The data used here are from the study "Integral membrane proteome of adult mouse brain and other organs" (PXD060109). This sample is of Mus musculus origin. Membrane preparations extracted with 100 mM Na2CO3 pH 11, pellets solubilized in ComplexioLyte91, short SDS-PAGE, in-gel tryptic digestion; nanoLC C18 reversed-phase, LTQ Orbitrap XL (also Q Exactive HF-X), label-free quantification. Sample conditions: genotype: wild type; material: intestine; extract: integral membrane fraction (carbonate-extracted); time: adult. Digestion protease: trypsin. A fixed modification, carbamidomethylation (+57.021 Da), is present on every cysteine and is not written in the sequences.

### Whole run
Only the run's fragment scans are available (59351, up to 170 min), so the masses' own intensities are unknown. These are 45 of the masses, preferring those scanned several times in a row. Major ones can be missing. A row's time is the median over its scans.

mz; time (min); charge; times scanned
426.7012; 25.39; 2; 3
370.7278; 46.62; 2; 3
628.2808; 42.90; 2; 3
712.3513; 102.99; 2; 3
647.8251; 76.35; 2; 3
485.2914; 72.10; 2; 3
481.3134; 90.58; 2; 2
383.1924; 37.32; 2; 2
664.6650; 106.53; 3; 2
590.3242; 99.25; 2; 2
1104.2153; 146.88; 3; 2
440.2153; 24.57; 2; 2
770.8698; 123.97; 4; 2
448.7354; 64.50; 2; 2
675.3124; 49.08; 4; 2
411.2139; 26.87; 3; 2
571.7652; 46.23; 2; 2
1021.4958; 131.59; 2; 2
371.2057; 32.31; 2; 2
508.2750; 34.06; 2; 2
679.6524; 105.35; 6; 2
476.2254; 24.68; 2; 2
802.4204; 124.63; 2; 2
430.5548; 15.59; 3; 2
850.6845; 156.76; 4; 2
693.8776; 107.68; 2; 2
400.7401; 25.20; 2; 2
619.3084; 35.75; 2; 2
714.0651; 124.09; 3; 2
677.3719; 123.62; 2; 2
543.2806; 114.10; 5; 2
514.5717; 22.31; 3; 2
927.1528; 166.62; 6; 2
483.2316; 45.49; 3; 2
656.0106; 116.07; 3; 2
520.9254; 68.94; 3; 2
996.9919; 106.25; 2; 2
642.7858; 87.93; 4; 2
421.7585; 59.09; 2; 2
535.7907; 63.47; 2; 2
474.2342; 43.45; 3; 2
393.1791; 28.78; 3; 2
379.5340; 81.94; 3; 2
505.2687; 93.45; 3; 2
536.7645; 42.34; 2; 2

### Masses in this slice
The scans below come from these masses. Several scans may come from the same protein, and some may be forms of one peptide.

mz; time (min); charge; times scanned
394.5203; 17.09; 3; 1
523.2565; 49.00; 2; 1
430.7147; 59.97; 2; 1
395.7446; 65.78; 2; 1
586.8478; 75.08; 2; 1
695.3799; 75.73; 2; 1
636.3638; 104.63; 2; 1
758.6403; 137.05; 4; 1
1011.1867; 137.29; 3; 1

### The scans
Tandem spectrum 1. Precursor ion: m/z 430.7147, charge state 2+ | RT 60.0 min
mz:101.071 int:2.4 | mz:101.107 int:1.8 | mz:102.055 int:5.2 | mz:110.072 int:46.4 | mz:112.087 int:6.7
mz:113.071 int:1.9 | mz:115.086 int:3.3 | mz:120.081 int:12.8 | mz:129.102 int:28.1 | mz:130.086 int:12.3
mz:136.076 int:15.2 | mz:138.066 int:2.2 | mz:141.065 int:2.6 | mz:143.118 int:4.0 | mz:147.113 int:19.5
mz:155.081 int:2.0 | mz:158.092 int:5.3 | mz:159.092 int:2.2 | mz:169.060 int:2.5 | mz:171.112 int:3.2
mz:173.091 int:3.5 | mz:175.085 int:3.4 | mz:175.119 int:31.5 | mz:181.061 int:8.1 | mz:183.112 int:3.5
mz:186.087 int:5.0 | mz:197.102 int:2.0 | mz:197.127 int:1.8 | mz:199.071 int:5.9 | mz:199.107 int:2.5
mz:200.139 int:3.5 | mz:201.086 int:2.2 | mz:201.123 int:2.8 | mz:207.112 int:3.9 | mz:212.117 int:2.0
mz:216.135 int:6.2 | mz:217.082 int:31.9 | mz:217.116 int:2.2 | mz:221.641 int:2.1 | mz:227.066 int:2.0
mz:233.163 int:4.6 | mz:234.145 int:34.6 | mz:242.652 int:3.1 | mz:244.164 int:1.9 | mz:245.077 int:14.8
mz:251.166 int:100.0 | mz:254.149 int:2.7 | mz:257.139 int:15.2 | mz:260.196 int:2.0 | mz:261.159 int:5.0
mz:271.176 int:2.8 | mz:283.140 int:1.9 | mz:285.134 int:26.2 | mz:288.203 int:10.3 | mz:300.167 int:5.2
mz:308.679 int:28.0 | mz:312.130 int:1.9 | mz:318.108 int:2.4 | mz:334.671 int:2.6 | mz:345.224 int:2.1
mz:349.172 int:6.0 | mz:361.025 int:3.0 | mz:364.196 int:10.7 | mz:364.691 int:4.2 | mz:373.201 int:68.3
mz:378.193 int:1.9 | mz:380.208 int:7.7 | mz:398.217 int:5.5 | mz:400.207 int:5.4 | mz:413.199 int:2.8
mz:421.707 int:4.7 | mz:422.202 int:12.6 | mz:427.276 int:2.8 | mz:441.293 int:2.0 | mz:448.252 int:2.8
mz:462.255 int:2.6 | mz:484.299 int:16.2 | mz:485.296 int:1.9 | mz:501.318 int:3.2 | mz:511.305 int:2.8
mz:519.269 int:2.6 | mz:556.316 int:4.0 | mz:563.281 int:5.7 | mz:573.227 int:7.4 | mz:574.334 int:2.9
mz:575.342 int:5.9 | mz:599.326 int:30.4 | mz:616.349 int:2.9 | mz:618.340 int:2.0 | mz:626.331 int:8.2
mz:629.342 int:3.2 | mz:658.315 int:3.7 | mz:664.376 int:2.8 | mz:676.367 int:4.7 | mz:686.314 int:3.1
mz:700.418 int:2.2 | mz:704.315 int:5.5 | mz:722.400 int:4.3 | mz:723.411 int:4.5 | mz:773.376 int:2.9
Best candidate: DEDGRLR
Posterior probability: 0.98
Peak assignments: 251.17 y4^2 | 373.20 y6^2 | 217.08 a2 | 175.12 y1 | 599.33 y5-NH3 | 308.68 y5^2 | 484.30 y4-NH3 | 245.08 b2 | 422.20 prec-NH3^2 | 364.20 y6-H2O^2 | 288.20 y2 | 573.23 b5 | 112.09 Imm-R-NH3 | 158.09 y1-NH3 | 300.17 y5-NH3^2 | 102.06 Imm-E | 421.71 prec-H2O^2 | 364.69 y6-NH3^2 | 658.32 a6 | 242.65 y4-NH3^2 | 686.31 b6 | 616.35 y5 | 427.28 y3-NH3 | 271.18 y2-NH3 | 227.07 b2-H2O
Likely interfering peptide: HFLLDSK, 2+, precursor 430.24. Ions: 147.11 y1 | 234.15 y2 | 285.13 b2 | 349.17 y3 | 398.22 b3 | 462.26 y4 | 511.31 b4 | 575.34 y5 | 626.33 b5

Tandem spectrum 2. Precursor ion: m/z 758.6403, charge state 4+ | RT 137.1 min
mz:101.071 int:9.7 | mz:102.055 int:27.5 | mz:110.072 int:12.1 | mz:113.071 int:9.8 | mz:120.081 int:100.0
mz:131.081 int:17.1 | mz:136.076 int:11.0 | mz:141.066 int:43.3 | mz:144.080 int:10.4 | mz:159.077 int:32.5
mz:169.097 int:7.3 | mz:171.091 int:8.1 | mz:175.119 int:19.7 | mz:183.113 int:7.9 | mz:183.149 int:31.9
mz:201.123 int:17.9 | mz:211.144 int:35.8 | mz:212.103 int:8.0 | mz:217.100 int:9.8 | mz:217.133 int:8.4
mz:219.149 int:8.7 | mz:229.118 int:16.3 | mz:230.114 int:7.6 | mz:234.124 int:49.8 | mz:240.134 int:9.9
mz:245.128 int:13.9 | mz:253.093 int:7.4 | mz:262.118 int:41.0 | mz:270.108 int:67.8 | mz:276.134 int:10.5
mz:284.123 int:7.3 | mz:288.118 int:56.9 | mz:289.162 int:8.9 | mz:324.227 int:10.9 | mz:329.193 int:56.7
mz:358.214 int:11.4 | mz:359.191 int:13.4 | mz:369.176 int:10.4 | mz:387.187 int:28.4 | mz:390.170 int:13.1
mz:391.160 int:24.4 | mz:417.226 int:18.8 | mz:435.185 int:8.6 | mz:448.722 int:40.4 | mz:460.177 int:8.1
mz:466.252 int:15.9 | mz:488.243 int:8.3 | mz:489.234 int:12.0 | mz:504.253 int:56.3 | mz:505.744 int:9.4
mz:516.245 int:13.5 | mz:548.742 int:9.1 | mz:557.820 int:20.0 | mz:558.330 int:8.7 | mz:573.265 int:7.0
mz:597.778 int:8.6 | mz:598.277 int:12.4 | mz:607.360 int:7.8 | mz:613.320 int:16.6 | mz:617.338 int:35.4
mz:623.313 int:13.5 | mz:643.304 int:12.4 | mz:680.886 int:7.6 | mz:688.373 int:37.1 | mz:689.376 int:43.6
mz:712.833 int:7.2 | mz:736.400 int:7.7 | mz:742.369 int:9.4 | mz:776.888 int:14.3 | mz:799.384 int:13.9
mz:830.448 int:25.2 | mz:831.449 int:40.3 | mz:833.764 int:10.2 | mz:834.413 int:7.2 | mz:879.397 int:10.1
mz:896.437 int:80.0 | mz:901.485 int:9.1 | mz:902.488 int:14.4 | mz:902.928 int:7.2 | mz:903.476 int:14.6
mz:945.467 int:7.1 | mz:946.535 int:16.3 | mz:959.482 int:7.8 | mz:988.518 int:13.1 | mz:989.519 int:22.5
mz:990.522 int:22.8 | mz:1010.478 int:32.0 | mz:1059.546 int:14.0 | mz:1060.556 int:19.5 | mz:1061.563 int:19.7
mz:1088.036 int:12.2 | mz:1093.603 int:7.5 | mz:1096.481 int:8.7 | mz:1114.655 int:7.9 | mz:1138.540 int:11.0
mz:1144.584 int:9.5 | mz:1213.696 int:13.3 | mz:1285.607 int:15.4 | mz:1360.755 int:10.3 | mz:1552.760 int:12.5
Best candidate: GTEVFPLIGSILHDPAVFQNPGEFHPGR
Posterior probability: 0.99
Peak assignments: 120.08 Imm-F | 896.44 y8 | 270.11 b3-H2O | 288.12 b3 | 329.19 y3 | 141.07 b2-H2O | 448.72 y8^2 | 211.14 internal-PL | 159.08 b2 | 1010.48 y9 | 183.15 internal-PL-CO | 387.19 b4 | 102.06 Imm-E | 175.12 y1 | 201.12 internal-SI | 131.08 a2 | 613.32 y5 | 229.12 internal-EV | 466.25 y4 | 1285.61 y11 | 776.89 y14^2 | 245.13 internal-FP | 799.38 y7 | 516.25 b5-H2O | 359.19 a4 | 1552.76 y14 | 643.30 y11^2 | 1088.04 y20^2 | 110.07 Imm-H | 358.21 internal-FPL | 1138.54 y10 | 324.23 internal-PLI | 276.13 internal-FQ | 369.18 b4-H2O | 101.07 Imm-Q | 1144.58 y21^2 | 505.74 y9^2 | 742.37 y6 | 217.13 internal-FP-CO | 212.10 internal-NP | 183.11 internal-SI-H2O | 253.09 internal-HD | 169.10 internal-PA | 284.12 internal-DPA | 902.93 y16^2
Likely interfering peptide: NFESLSEAFSVASAAAALSQNR, 3+, precursor 757.37. Ions: 262.12 b2 | 289.16 y2 | 391.16 b3 | 504.25 y4 | 617.34 y5 | 688.37 y6 | 830.45 y8 | 901.49 y9 | 988.52 y10

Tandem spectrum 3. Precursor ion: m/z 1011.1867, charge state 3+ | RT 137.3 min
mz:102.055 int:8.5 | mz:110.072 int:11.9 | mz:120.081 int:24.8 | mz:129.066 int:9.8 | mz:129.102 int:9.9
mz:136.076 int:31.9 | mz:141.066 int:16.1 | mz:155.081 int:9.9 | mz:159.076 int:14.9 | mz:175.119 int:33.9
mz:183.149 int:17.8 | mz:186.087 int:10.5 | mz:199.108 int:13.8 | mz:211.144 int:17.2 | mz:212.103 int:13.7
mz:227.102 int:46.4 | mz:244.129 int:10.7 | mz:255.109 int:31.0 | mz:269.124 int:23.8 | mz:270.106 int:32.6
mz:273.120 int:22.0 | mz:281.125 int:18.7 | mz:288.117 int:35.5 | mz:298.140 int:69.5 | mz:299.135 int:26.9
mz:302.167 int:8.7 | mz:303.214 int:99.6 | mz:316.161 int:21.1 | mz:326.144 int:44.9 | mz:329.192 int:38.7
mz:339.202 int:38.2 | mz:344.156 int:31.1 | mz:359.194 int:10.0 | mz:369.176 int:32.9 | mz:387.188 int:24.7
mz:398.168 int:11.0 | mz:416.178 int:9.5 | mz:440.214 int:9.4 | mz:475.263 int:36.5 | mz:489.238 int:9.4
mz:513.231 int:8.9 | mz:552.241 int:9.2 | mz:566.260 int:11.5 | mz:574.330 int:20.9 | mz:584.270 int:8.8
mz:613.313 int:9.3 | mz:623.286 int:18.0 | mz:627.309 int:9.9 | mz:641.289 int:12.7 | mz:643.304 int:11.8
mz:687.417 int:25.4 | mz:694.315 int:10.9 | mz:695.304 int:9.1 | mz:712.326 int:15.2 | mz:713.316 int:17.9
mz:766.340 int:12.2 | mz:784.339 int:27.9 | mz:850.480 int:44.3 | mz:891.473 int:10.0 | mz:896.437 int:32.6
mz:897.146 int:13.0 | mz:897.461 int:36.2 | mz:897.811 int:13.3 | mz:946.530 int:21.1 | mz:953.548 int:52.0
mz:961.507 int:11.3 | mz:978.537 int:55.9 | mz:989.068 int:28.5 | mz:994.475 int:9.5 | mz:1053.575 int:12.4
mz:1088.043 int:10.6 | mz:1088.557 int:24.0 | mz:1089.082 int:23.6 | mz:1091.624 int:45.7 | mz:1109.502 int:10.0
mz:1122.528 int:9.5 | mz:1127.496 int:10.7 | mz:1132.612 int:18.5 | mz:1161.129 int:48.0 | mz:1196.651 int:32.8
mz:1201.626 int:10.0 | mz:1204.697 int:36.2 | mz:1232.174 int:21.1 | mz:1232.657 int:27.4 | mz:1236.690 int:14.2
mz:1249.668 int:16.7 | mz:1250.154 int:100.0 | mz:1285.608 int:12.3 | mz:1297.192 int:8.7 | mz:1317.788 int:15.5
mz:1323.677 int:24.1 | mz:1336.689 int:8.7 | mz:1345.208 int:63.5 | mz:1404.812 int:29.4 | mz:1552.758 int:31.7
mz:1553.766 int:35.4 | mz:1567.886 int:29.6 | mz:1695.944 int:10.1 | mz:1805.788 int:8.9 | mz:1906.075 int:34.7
The same neutral mass as scan 2, in a different charge state and at about the same time. Shared peaks include scan 2's y1, y3, y5, y8, y11, y11^2, y14 and y20^2.
Best candidate: GTEVFPLIGSILHDPAVFQNPGEFHPGR
Posterior probability: 0.90
Peak assignments: 329.19 y3 | 288.12 b3 | 1553.77 y14 isotope | 175.12 y1 | 369.18 b4-H2O | 896.44 y8 | 270.11 b3-H2O | 1552.76 y14 | 120.08 Imm-F | 387.19 b4 | 1249.67 y23^2 | 141.07 b2-H2O | 159.08 b2 | 1285.61 y11 | 110.07 Imm-H | 643.30 y11^2 | 1088.04 y20^2 | 359.19 a4 | 1201.63 b23-NH3^2 | 440.21 y8-NH3^2 | 613.31 y5 | 102.06 Imm-E

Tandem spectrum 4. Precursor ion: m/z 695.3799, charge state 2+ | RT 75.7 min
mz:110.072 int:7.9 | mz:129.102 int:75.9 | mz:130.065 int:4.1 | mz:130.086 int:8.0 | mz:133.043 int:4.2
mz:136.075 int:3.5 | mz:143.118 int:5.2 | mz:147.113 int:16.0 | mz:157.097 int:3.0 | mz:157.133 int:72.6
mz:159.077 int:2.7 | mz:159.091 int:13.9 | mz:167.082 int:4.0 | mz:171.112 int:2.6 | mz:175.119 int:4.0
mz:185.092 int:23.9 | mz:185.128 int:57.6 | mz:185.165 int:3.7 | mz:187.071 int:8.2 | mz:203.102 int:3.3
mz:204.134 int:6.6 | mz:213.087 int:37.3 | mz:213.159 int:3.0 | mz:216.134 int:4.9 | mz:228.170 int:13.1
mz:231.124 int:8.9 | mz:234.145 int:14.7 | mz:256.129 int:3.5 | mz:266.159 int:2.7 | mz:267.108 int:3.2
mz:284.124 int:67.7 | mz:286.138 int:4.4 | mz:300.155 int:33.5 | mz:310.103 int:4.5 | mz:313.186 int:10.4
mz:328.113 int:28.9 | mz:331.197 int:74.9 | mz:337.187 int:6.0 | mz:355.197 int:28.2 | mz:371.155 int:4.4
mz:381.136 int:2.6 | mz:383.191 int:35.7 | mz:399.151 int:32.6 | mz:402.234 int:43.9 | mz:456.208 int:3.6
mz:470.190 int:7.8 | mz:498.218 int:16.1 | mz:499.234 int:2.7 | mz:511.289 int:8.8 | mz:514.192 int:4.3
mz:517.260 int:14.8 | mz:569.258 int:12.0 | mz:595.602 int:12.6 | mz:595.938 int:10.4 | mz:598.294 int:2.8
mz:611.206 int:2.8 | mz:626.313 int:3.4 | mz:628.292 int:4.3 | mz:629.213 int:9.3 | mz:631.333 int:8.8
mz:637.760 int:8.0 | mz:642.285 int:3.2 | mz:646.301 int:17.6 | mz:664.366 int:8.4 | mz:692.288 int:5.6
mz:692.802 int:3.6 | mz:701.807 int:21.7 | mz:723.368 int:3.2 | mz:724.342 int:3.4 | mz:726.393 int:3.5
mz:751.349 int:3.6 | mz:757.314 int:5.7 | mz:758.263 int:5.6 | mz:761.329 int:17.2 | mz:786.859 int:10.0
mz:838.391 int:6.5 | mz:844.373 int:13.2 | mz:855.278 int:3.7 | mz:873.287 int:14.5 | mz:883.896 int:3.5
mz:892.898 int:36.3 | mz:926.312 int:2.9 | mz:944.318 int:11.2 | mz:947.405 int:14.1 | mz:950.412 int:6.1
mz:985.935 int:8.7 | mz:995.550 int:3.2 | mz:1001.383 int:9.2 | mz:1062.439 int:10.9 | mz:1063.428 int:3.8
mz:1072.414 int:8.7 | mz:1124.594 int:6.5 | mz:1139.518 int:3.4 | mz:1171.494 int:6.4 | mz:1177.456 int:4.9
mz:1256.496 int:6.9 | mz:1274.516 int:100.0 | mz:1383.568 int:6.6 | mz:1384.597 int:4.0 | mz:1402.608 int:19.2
Best candidate: KHEAFLPYSLGK
Posterior probability: 0.90
Peak assignments: 129.10 y1-H2O | 147.11 y1 | 631.33 y11^2 | 664.37 y6 | 130.09 y1-NH3 | 110.07 Imm-H | 204.13 y2 | 1124.59 y10 | 136.08 Imm-Y | 726.39 b6 | 995.55 y9 | 266.16 b2
Likely interfering peptide: IADPDAVKPDDWDEDAPSK, 3+, precursor 695.32. Ions: 185.13 b2 | 234.15 y2 | 300.16 b3 | 331.20 y3 | 402.23 y4 | 517.26 y5 | 646.30 y6 | 761.33 y7 | 947.41 y8 | 1062.44 y9 | 1177.46 y10 | 1274.52 y11 | 1402.61 y12

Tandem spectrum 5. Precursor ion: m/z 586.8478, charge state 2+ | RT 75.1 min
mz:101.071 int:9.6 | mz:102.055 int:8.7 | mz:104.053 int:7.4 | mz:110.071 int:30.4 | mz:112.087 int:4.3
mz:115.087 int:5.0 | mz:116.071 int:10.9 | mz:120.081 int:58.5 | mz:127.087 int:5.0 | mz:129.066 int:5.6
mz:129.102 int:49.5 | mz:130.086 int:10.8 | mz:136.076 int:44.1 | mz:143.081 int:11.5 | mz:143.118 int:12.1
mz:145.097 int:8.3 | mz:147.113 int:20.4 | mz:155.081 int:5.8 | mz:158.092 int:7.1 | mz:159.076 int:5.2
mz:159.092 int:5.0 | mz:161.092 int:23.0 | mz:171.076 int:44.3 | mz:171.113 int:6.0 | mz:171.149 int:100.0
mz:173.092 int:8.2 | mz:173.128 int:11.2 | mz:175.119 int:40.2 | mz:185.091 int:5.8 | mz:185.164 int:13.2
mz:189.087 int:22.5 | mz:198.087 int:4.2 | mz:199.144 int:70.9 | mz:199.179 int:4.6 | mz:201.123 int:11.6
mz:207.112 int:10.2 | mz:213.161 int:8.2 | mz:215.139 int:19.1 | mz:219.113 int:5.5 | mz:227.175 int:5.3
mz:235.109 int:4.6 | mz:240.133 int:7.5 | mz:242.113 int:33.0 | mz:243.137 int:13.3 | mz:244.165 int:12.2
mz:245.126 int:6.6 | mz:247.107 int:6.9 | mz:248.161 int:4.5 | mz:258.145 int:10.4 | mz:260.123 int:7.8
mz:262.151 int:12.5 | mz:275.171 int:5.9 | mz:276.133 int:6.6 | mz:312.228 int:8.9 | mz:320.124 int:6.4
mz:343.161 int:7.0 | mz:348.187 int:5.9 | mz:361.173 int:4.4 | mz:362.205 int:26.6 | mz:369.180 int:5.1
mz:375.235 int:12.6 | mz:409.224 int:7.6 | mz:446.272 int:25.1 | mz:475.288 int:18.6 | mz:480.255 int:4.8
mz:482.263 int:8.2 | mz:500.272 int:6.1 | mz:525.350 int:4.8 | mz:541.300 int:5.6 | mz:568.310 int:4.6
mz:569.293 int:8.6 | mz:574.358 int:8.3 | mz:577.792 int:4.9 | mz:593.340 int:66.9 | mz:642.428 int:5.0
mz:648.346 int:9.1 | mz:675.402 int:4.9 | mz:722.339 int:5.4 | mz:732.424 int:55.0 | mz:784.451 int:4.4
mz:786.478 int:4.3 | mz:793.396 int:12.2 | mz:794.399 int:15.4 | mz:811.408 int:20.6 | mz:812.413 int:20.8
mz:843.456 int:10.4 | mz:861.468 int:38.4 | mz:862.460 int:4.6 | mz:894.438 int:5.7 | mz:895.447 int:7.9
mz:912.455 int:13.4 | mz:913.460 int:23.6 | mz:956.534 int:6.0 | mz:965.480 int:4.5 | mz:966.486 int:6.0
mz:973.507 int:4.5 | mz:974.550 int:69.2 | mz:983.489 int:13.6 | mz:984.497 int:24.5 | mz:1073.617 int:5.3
Best candidate: VVLEGTVLSQK
Posterior probability: 0.99
Peak assignments: 171.15 a2 | 199.14 b2 | 974.55 y9 | 732.42 y7 | 129.10 y1-H2O | 861.47 y8 | 362.21 y3 | 147.11 y1 | 475.29 y4 | 130.09 y1-NH3 | 258.15 y2-NH3 | 843.46 y8-H2O | 101.07 Imm-Q | 312.23 b3 | 102.06 Imm-E | 574.36 y5 | 956.53 y9-H2O | 275.17 y2 | 1073.62 y10 | 675.40 y6

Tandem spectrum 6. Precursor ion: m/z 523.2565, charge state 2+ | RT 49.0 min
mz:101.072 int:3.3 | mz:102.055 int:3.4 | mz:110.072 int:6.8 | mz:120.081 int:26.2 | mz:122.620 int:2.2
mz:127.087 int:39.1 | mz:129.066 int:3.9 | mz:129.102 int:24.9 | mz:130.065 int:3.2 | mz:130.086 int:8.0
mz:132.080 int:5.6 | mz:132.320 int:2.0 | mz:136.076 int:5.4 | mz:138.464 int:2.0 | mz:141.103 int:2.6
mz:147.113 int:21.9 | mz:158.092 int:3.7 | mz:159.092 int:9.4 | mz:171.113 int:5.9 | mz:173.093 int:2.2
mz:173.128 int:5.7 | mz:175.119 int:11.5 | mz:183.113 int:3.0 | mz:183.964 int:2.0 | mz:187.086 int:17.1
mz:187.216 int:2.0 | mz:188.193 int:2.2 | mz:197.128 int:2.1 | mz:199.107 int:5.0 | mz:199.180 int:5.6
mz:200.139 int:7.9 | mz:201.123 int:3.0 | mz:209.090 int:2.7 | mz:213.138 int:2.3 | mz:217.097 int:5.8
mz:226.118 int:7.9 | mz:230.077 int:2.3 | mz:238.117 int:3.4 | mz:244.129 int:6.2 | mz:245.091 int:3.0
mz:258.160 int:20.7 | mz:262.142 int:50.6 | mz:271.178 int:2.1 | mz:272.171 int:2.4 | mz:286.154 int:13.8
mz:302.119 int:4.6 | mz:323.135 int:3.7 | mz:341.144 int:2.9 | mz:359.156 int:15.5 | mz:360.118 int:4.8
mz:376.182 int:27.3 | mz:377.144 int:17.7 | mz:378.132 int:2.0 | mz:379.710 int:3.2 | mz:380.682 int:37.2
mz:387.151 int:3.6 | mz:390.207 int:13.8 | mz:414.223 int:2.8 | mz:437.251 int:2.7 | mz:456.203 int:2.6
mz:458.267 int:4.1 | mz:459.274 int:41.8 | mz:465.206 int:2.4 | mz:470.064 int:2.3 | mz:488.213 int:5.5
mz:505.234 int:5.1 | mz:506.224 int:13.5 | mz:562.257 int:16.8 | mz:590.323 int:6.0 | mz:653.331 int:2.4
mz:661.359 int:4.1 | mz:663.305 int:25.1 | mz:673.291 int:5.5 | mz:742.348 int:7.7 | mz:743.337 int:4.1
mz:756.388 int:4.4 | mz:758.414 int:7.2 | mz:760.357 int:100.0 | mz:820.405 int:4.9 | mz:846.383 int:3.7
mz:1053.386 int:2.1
Best candidate: VWPTGDQSR
Posterior probability: 0.99
Peak assignments: 760.36 y7 | 380.68 y7^2 | 663.31 y6 | 258.16 a2 | 562.26 y5 | 286.15 b2 | 390.21 y3 | 175.12 y1 | 159.09 Imm-W | 742.35 y7-H2O | 488.21 y4-NH3 | 505.23 y4 | 743.34 y7-NH3 | 158.09 y1-NH3 | 101.07 Imm-Q | 465.21 y8-NH3^2

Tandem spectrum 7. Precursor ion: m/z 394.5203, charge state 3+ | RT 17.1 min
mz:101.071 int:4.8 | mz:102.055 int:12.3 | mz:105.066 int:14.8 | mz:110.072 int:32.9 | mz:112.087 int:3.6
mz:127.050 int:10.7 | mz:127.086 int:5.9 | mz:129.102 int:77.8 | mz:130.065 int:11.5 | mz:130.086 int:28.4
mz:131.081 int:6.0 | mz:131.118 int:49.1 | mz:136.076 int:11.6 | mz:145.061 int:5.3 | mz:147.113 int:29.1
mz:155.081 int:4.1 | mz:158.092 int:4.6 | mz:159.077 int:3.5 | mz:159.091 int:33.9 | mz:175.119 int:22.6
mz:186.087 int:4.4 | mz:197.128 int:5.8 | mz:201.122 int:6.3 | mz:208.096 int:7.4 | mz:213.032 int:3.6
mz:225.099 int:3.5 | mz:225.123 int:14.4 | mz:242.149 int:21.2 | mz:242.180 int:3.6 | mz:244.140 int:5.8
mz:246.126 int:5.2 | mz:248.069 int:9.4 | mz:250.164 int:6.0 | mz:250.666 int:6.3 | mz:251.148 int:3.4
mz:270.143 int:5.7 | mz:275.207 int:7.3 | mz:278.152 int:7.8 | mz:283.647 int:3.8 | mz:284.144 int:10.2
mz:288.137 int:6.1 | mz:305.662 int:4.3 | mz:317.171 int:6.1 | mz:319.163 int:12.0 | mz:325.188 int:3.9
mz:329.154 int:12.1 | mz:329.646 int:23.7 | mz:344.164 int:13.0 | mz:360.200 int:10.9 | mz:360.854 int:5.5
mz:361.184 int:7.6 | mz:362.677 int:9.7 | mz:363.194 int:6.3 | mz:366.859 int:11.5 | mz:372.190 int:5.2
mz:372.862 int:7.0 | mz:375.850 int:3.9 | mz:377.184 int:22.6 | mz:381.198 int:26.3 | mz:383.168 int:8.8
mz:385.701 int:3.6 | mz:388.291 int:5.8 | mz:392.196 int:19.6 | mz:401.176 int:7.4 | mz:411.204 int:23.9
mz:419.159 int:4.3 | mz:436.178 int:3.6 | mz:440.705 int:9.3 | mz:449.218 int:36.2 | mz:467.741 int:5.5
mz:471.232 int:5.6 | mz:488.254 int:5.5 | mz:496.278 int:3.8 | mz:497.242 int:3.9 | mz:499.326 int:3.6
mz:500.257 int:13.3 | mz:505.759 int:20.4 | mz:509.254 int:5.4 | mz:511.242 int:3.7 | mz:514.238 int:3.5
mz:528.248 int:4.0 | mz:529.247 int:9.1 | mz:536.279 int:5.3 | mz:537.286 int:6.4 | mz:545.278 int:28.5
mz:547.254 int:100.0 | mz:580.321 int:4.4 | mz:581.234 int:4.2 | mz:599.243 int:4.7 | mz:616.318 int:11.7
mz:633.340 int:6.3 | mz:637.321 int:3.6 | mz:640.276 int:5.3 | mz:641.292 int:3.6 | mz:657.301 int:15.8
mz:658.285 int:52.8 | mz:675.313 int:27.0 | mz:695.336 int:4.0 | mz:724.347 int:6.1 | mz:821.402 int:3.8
Best candidate: SCLPSHHSTR
Posterior probability: 0.90
Peak assignments: 110.07 Imm-H | 411.20 y7^2 | 175.12 y1 | 500.26 y4 | 319.16 y5^2 | 362.68 y6^2 | 248.07 b2 | 401.18 b7-H2O^2 | 363.19 y3 | 724.35 y6 | 467.74 y8^2 | 158.09 y1-NH3 | 821.40 y7 | 112.09 Imm-R-NH3 | 637.32 y5

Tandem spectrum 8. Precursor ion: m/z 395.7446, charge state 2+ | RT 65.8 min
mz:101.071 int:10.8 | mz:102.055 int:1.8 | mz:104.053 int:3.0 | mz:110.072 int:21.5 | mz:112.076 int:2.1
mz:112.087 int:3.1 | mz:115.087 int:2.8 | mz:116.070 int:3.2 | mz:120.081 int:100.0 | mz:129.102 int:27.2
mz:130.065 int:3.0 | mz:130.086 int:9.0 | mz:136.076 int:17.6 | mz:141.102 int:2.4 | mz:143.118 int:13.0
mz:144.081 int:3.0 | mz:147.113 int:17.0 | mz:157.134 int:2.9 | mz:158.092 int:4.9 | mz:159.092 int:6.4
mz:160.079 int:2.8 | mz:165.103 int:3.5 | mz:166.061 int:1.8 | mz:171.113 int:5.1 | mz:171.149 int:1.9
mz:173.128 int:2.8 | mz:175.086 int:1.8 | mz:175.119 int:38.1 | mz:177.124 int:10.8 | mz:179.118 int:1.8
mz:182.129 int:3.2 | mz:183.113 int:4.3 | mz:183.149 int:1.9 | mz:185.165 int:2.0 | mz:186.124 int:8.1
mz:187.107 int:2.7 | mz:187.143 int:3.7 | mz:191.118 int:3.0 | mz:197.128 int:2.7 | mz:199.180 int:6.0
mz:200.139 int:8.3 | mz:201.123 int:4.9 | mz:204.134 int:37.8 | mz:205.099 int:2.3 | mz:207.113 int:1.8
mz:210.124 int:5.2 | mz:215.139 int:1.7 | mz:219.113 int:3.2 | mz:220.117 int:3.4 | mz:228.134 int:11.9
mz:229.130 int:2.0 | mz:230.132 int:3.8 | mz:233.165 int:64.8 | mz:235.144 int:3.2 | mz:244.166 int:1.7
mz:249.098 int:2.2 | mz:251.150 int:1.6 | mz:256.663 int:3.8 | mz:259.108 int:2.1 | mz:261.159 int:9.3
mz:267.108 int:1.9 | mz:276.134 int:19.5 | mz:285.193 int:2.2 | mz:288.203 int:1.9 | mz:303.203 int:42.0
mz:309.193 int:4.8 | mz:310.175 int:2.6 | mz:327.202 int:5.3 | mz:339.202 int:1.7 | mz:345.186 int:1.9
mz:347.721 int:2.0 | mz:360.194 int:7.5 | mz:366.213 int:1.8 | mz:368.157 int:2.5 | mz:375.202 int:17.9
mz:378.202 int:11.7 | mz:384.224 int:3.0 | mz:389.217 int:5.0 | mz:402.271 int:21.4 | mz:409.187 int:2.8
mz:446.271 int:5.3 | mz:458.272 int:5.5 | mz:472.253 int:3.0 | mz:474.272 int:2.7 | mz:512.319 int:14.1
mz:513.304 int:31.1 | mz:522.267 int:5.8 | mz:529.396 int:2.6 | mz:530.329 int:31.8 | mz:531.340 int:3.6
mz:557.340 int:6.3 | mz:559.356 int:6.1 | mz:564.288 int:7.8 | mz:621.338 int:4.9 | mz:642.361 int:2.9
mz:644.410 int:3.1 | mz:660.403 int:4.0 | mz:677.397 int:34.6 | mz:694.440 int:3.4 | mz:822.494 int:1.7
Best candidate: LFQVVGK
Posterior probability: 0.99
Peak assignments: 120.08 Imm-F | 233.17 a2 | 303.20 y3 | 204.13 y2 | 677.40 y6 | 530.33 y5 | 513.30 y5-NH3 | 129.10 y1-H2O | 402.27 y4 | 276.13 internal-FQ | 375.20 internal-FQV | 147.11 y1 | 228.13 internal-QV | 101.07 Imm-Q | 261.16 b2 | 130.09 y1-NH3 | 200.14 internal-QV-CO | 186.12 y2-H2O | 327.20 internal-QVV | 389.22 b3 | 384.22 internal-QVVG | 187.11 y2-NH3 | 474.27 internal-FQVV | 285.19 y3-H2O | 339.20 y6^2

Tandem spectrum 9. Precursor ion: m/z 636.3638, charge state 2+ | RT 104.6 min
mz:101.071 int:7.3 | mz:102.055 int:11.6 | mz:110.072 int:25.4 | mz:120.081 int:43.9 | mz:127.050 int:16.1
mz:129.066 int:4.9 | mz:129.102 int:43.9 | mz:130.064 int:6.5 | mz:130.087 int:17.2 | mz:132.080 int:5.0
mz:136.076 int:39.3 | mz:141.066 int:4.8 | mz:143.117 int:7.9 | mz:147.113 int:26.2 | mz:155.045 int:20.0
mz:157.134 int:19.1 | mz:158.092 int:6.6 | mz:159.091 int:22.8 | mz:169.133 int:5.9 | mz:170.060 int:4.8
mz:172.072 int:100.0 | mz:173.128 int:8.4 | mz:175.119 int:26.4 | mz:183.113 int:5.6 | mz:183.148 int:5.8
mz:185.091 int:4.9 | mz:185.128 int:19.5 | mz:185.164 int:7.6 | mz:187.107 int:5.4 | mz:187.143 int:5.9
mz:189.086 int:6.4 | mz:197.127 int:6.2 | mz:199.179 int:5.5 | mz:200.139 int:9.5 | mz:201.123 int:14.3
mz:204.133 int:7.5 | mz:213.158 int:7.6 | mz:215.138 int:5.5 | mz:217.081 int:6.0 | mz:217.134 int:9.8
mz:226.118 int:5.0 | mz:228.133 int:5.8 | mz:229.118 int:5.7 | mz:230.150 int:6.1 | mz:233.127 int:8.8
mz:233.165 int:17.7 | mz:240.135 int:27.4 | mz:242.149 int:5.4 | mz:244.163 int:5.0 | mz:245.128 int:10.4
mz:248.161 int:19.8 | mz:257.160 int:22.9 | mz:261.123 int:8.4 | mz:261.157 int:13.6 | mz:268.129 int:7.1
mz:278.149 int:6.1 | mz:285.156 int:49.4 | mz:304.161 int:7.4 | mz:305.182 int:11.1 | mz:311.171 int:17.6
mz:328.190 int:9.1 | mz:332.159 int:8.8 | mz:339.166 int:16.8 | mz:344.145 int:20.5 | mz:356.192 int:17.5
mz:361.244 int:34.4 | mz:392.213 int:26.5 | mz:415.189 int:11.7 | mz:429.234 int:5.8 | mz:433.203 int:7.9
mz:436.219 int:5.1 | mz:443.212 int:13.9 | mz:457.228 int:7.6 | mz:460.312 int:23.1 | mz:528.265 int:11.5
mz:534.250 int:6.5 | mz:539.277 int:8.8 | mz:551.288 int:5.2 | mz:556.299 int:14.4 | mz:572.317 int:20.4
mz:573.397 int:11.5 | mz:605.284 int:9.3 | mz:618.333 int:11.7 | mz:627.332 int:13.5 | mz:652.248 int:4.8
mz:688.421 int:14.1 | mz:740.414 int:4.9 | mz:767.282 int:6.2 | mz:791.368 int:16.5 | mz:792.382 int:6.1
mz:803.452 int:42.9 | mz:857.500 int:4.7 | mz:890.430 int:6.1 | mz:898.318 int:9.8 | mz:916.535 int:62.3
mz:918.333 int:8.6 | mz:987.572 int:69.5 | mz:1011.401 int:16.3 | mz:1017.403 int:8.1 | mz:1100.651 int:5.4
Best candidate: GNIALDDIVLTK
Posterior probability: 0.99
Peak assignments: 172.07 b2 | 987.57 y9 | 916.54 y8 | 285.16 b3 | 129.10 y1-H2O | 803.45 y7 | 361.24 y3 | 147.11 y1 | 460.31 y4 | 257.16 a3 | 344.15 internal-LDD | 155.05 b2-NH3 | 248.16 y2 | 356.19 b4 | 130.09 y1-NH3 | 339.17 b4-NH3 | 688.42 y6 | 443.21 internal-DDIV | 573.40 y5 | 457.23 internal-LDDI | 268.13 b3-NH3 | 230.15 y2-H2O | 1100.65 y10

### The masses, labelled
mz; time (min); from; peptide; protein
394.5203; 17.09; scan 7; SCLPSHHSTR; Malrd1
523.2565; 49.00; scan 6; VWPTGDQSR; Cyp2s1
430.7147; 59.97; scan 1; DEDGRLR; Cyp2s1 (or a close relative)
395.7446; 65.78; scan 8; LFQVVGK; Tmem175
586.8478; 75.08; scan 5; VVLEGTVLSQK; Malrd1
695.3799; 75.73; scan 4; KHEAFLPYSLGK; Cyp2s1
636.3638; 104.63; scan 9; GNIALDDIVLTK; Malrd1
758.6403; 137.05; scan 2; GTEVFPLIGSILHDPAVFQNPGEFHPGR; Cyp2s1
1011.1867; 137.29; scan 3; GTEVFPLIGSILHDPAVFQNPGEFHPGR; Cyp2s1

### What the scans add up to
- Scans 1, 2, 3, 4 and 6: 4 peptides of Cytochrome P450 2S1 (Cyp2s1, Q9DBX6). These scans cover residues 390-417, 420-438 and 493-501 of its 501 residues. 1 of the peptides could also come from a close relative.
- Scans 5, 7 and 9: 3 peptides of MAM and LDL-receptor class A domain-containing protein 1 (Malrd1, A2AJX4). These scans cover residues 368-378 and 1416-1437 of its 2123 residues.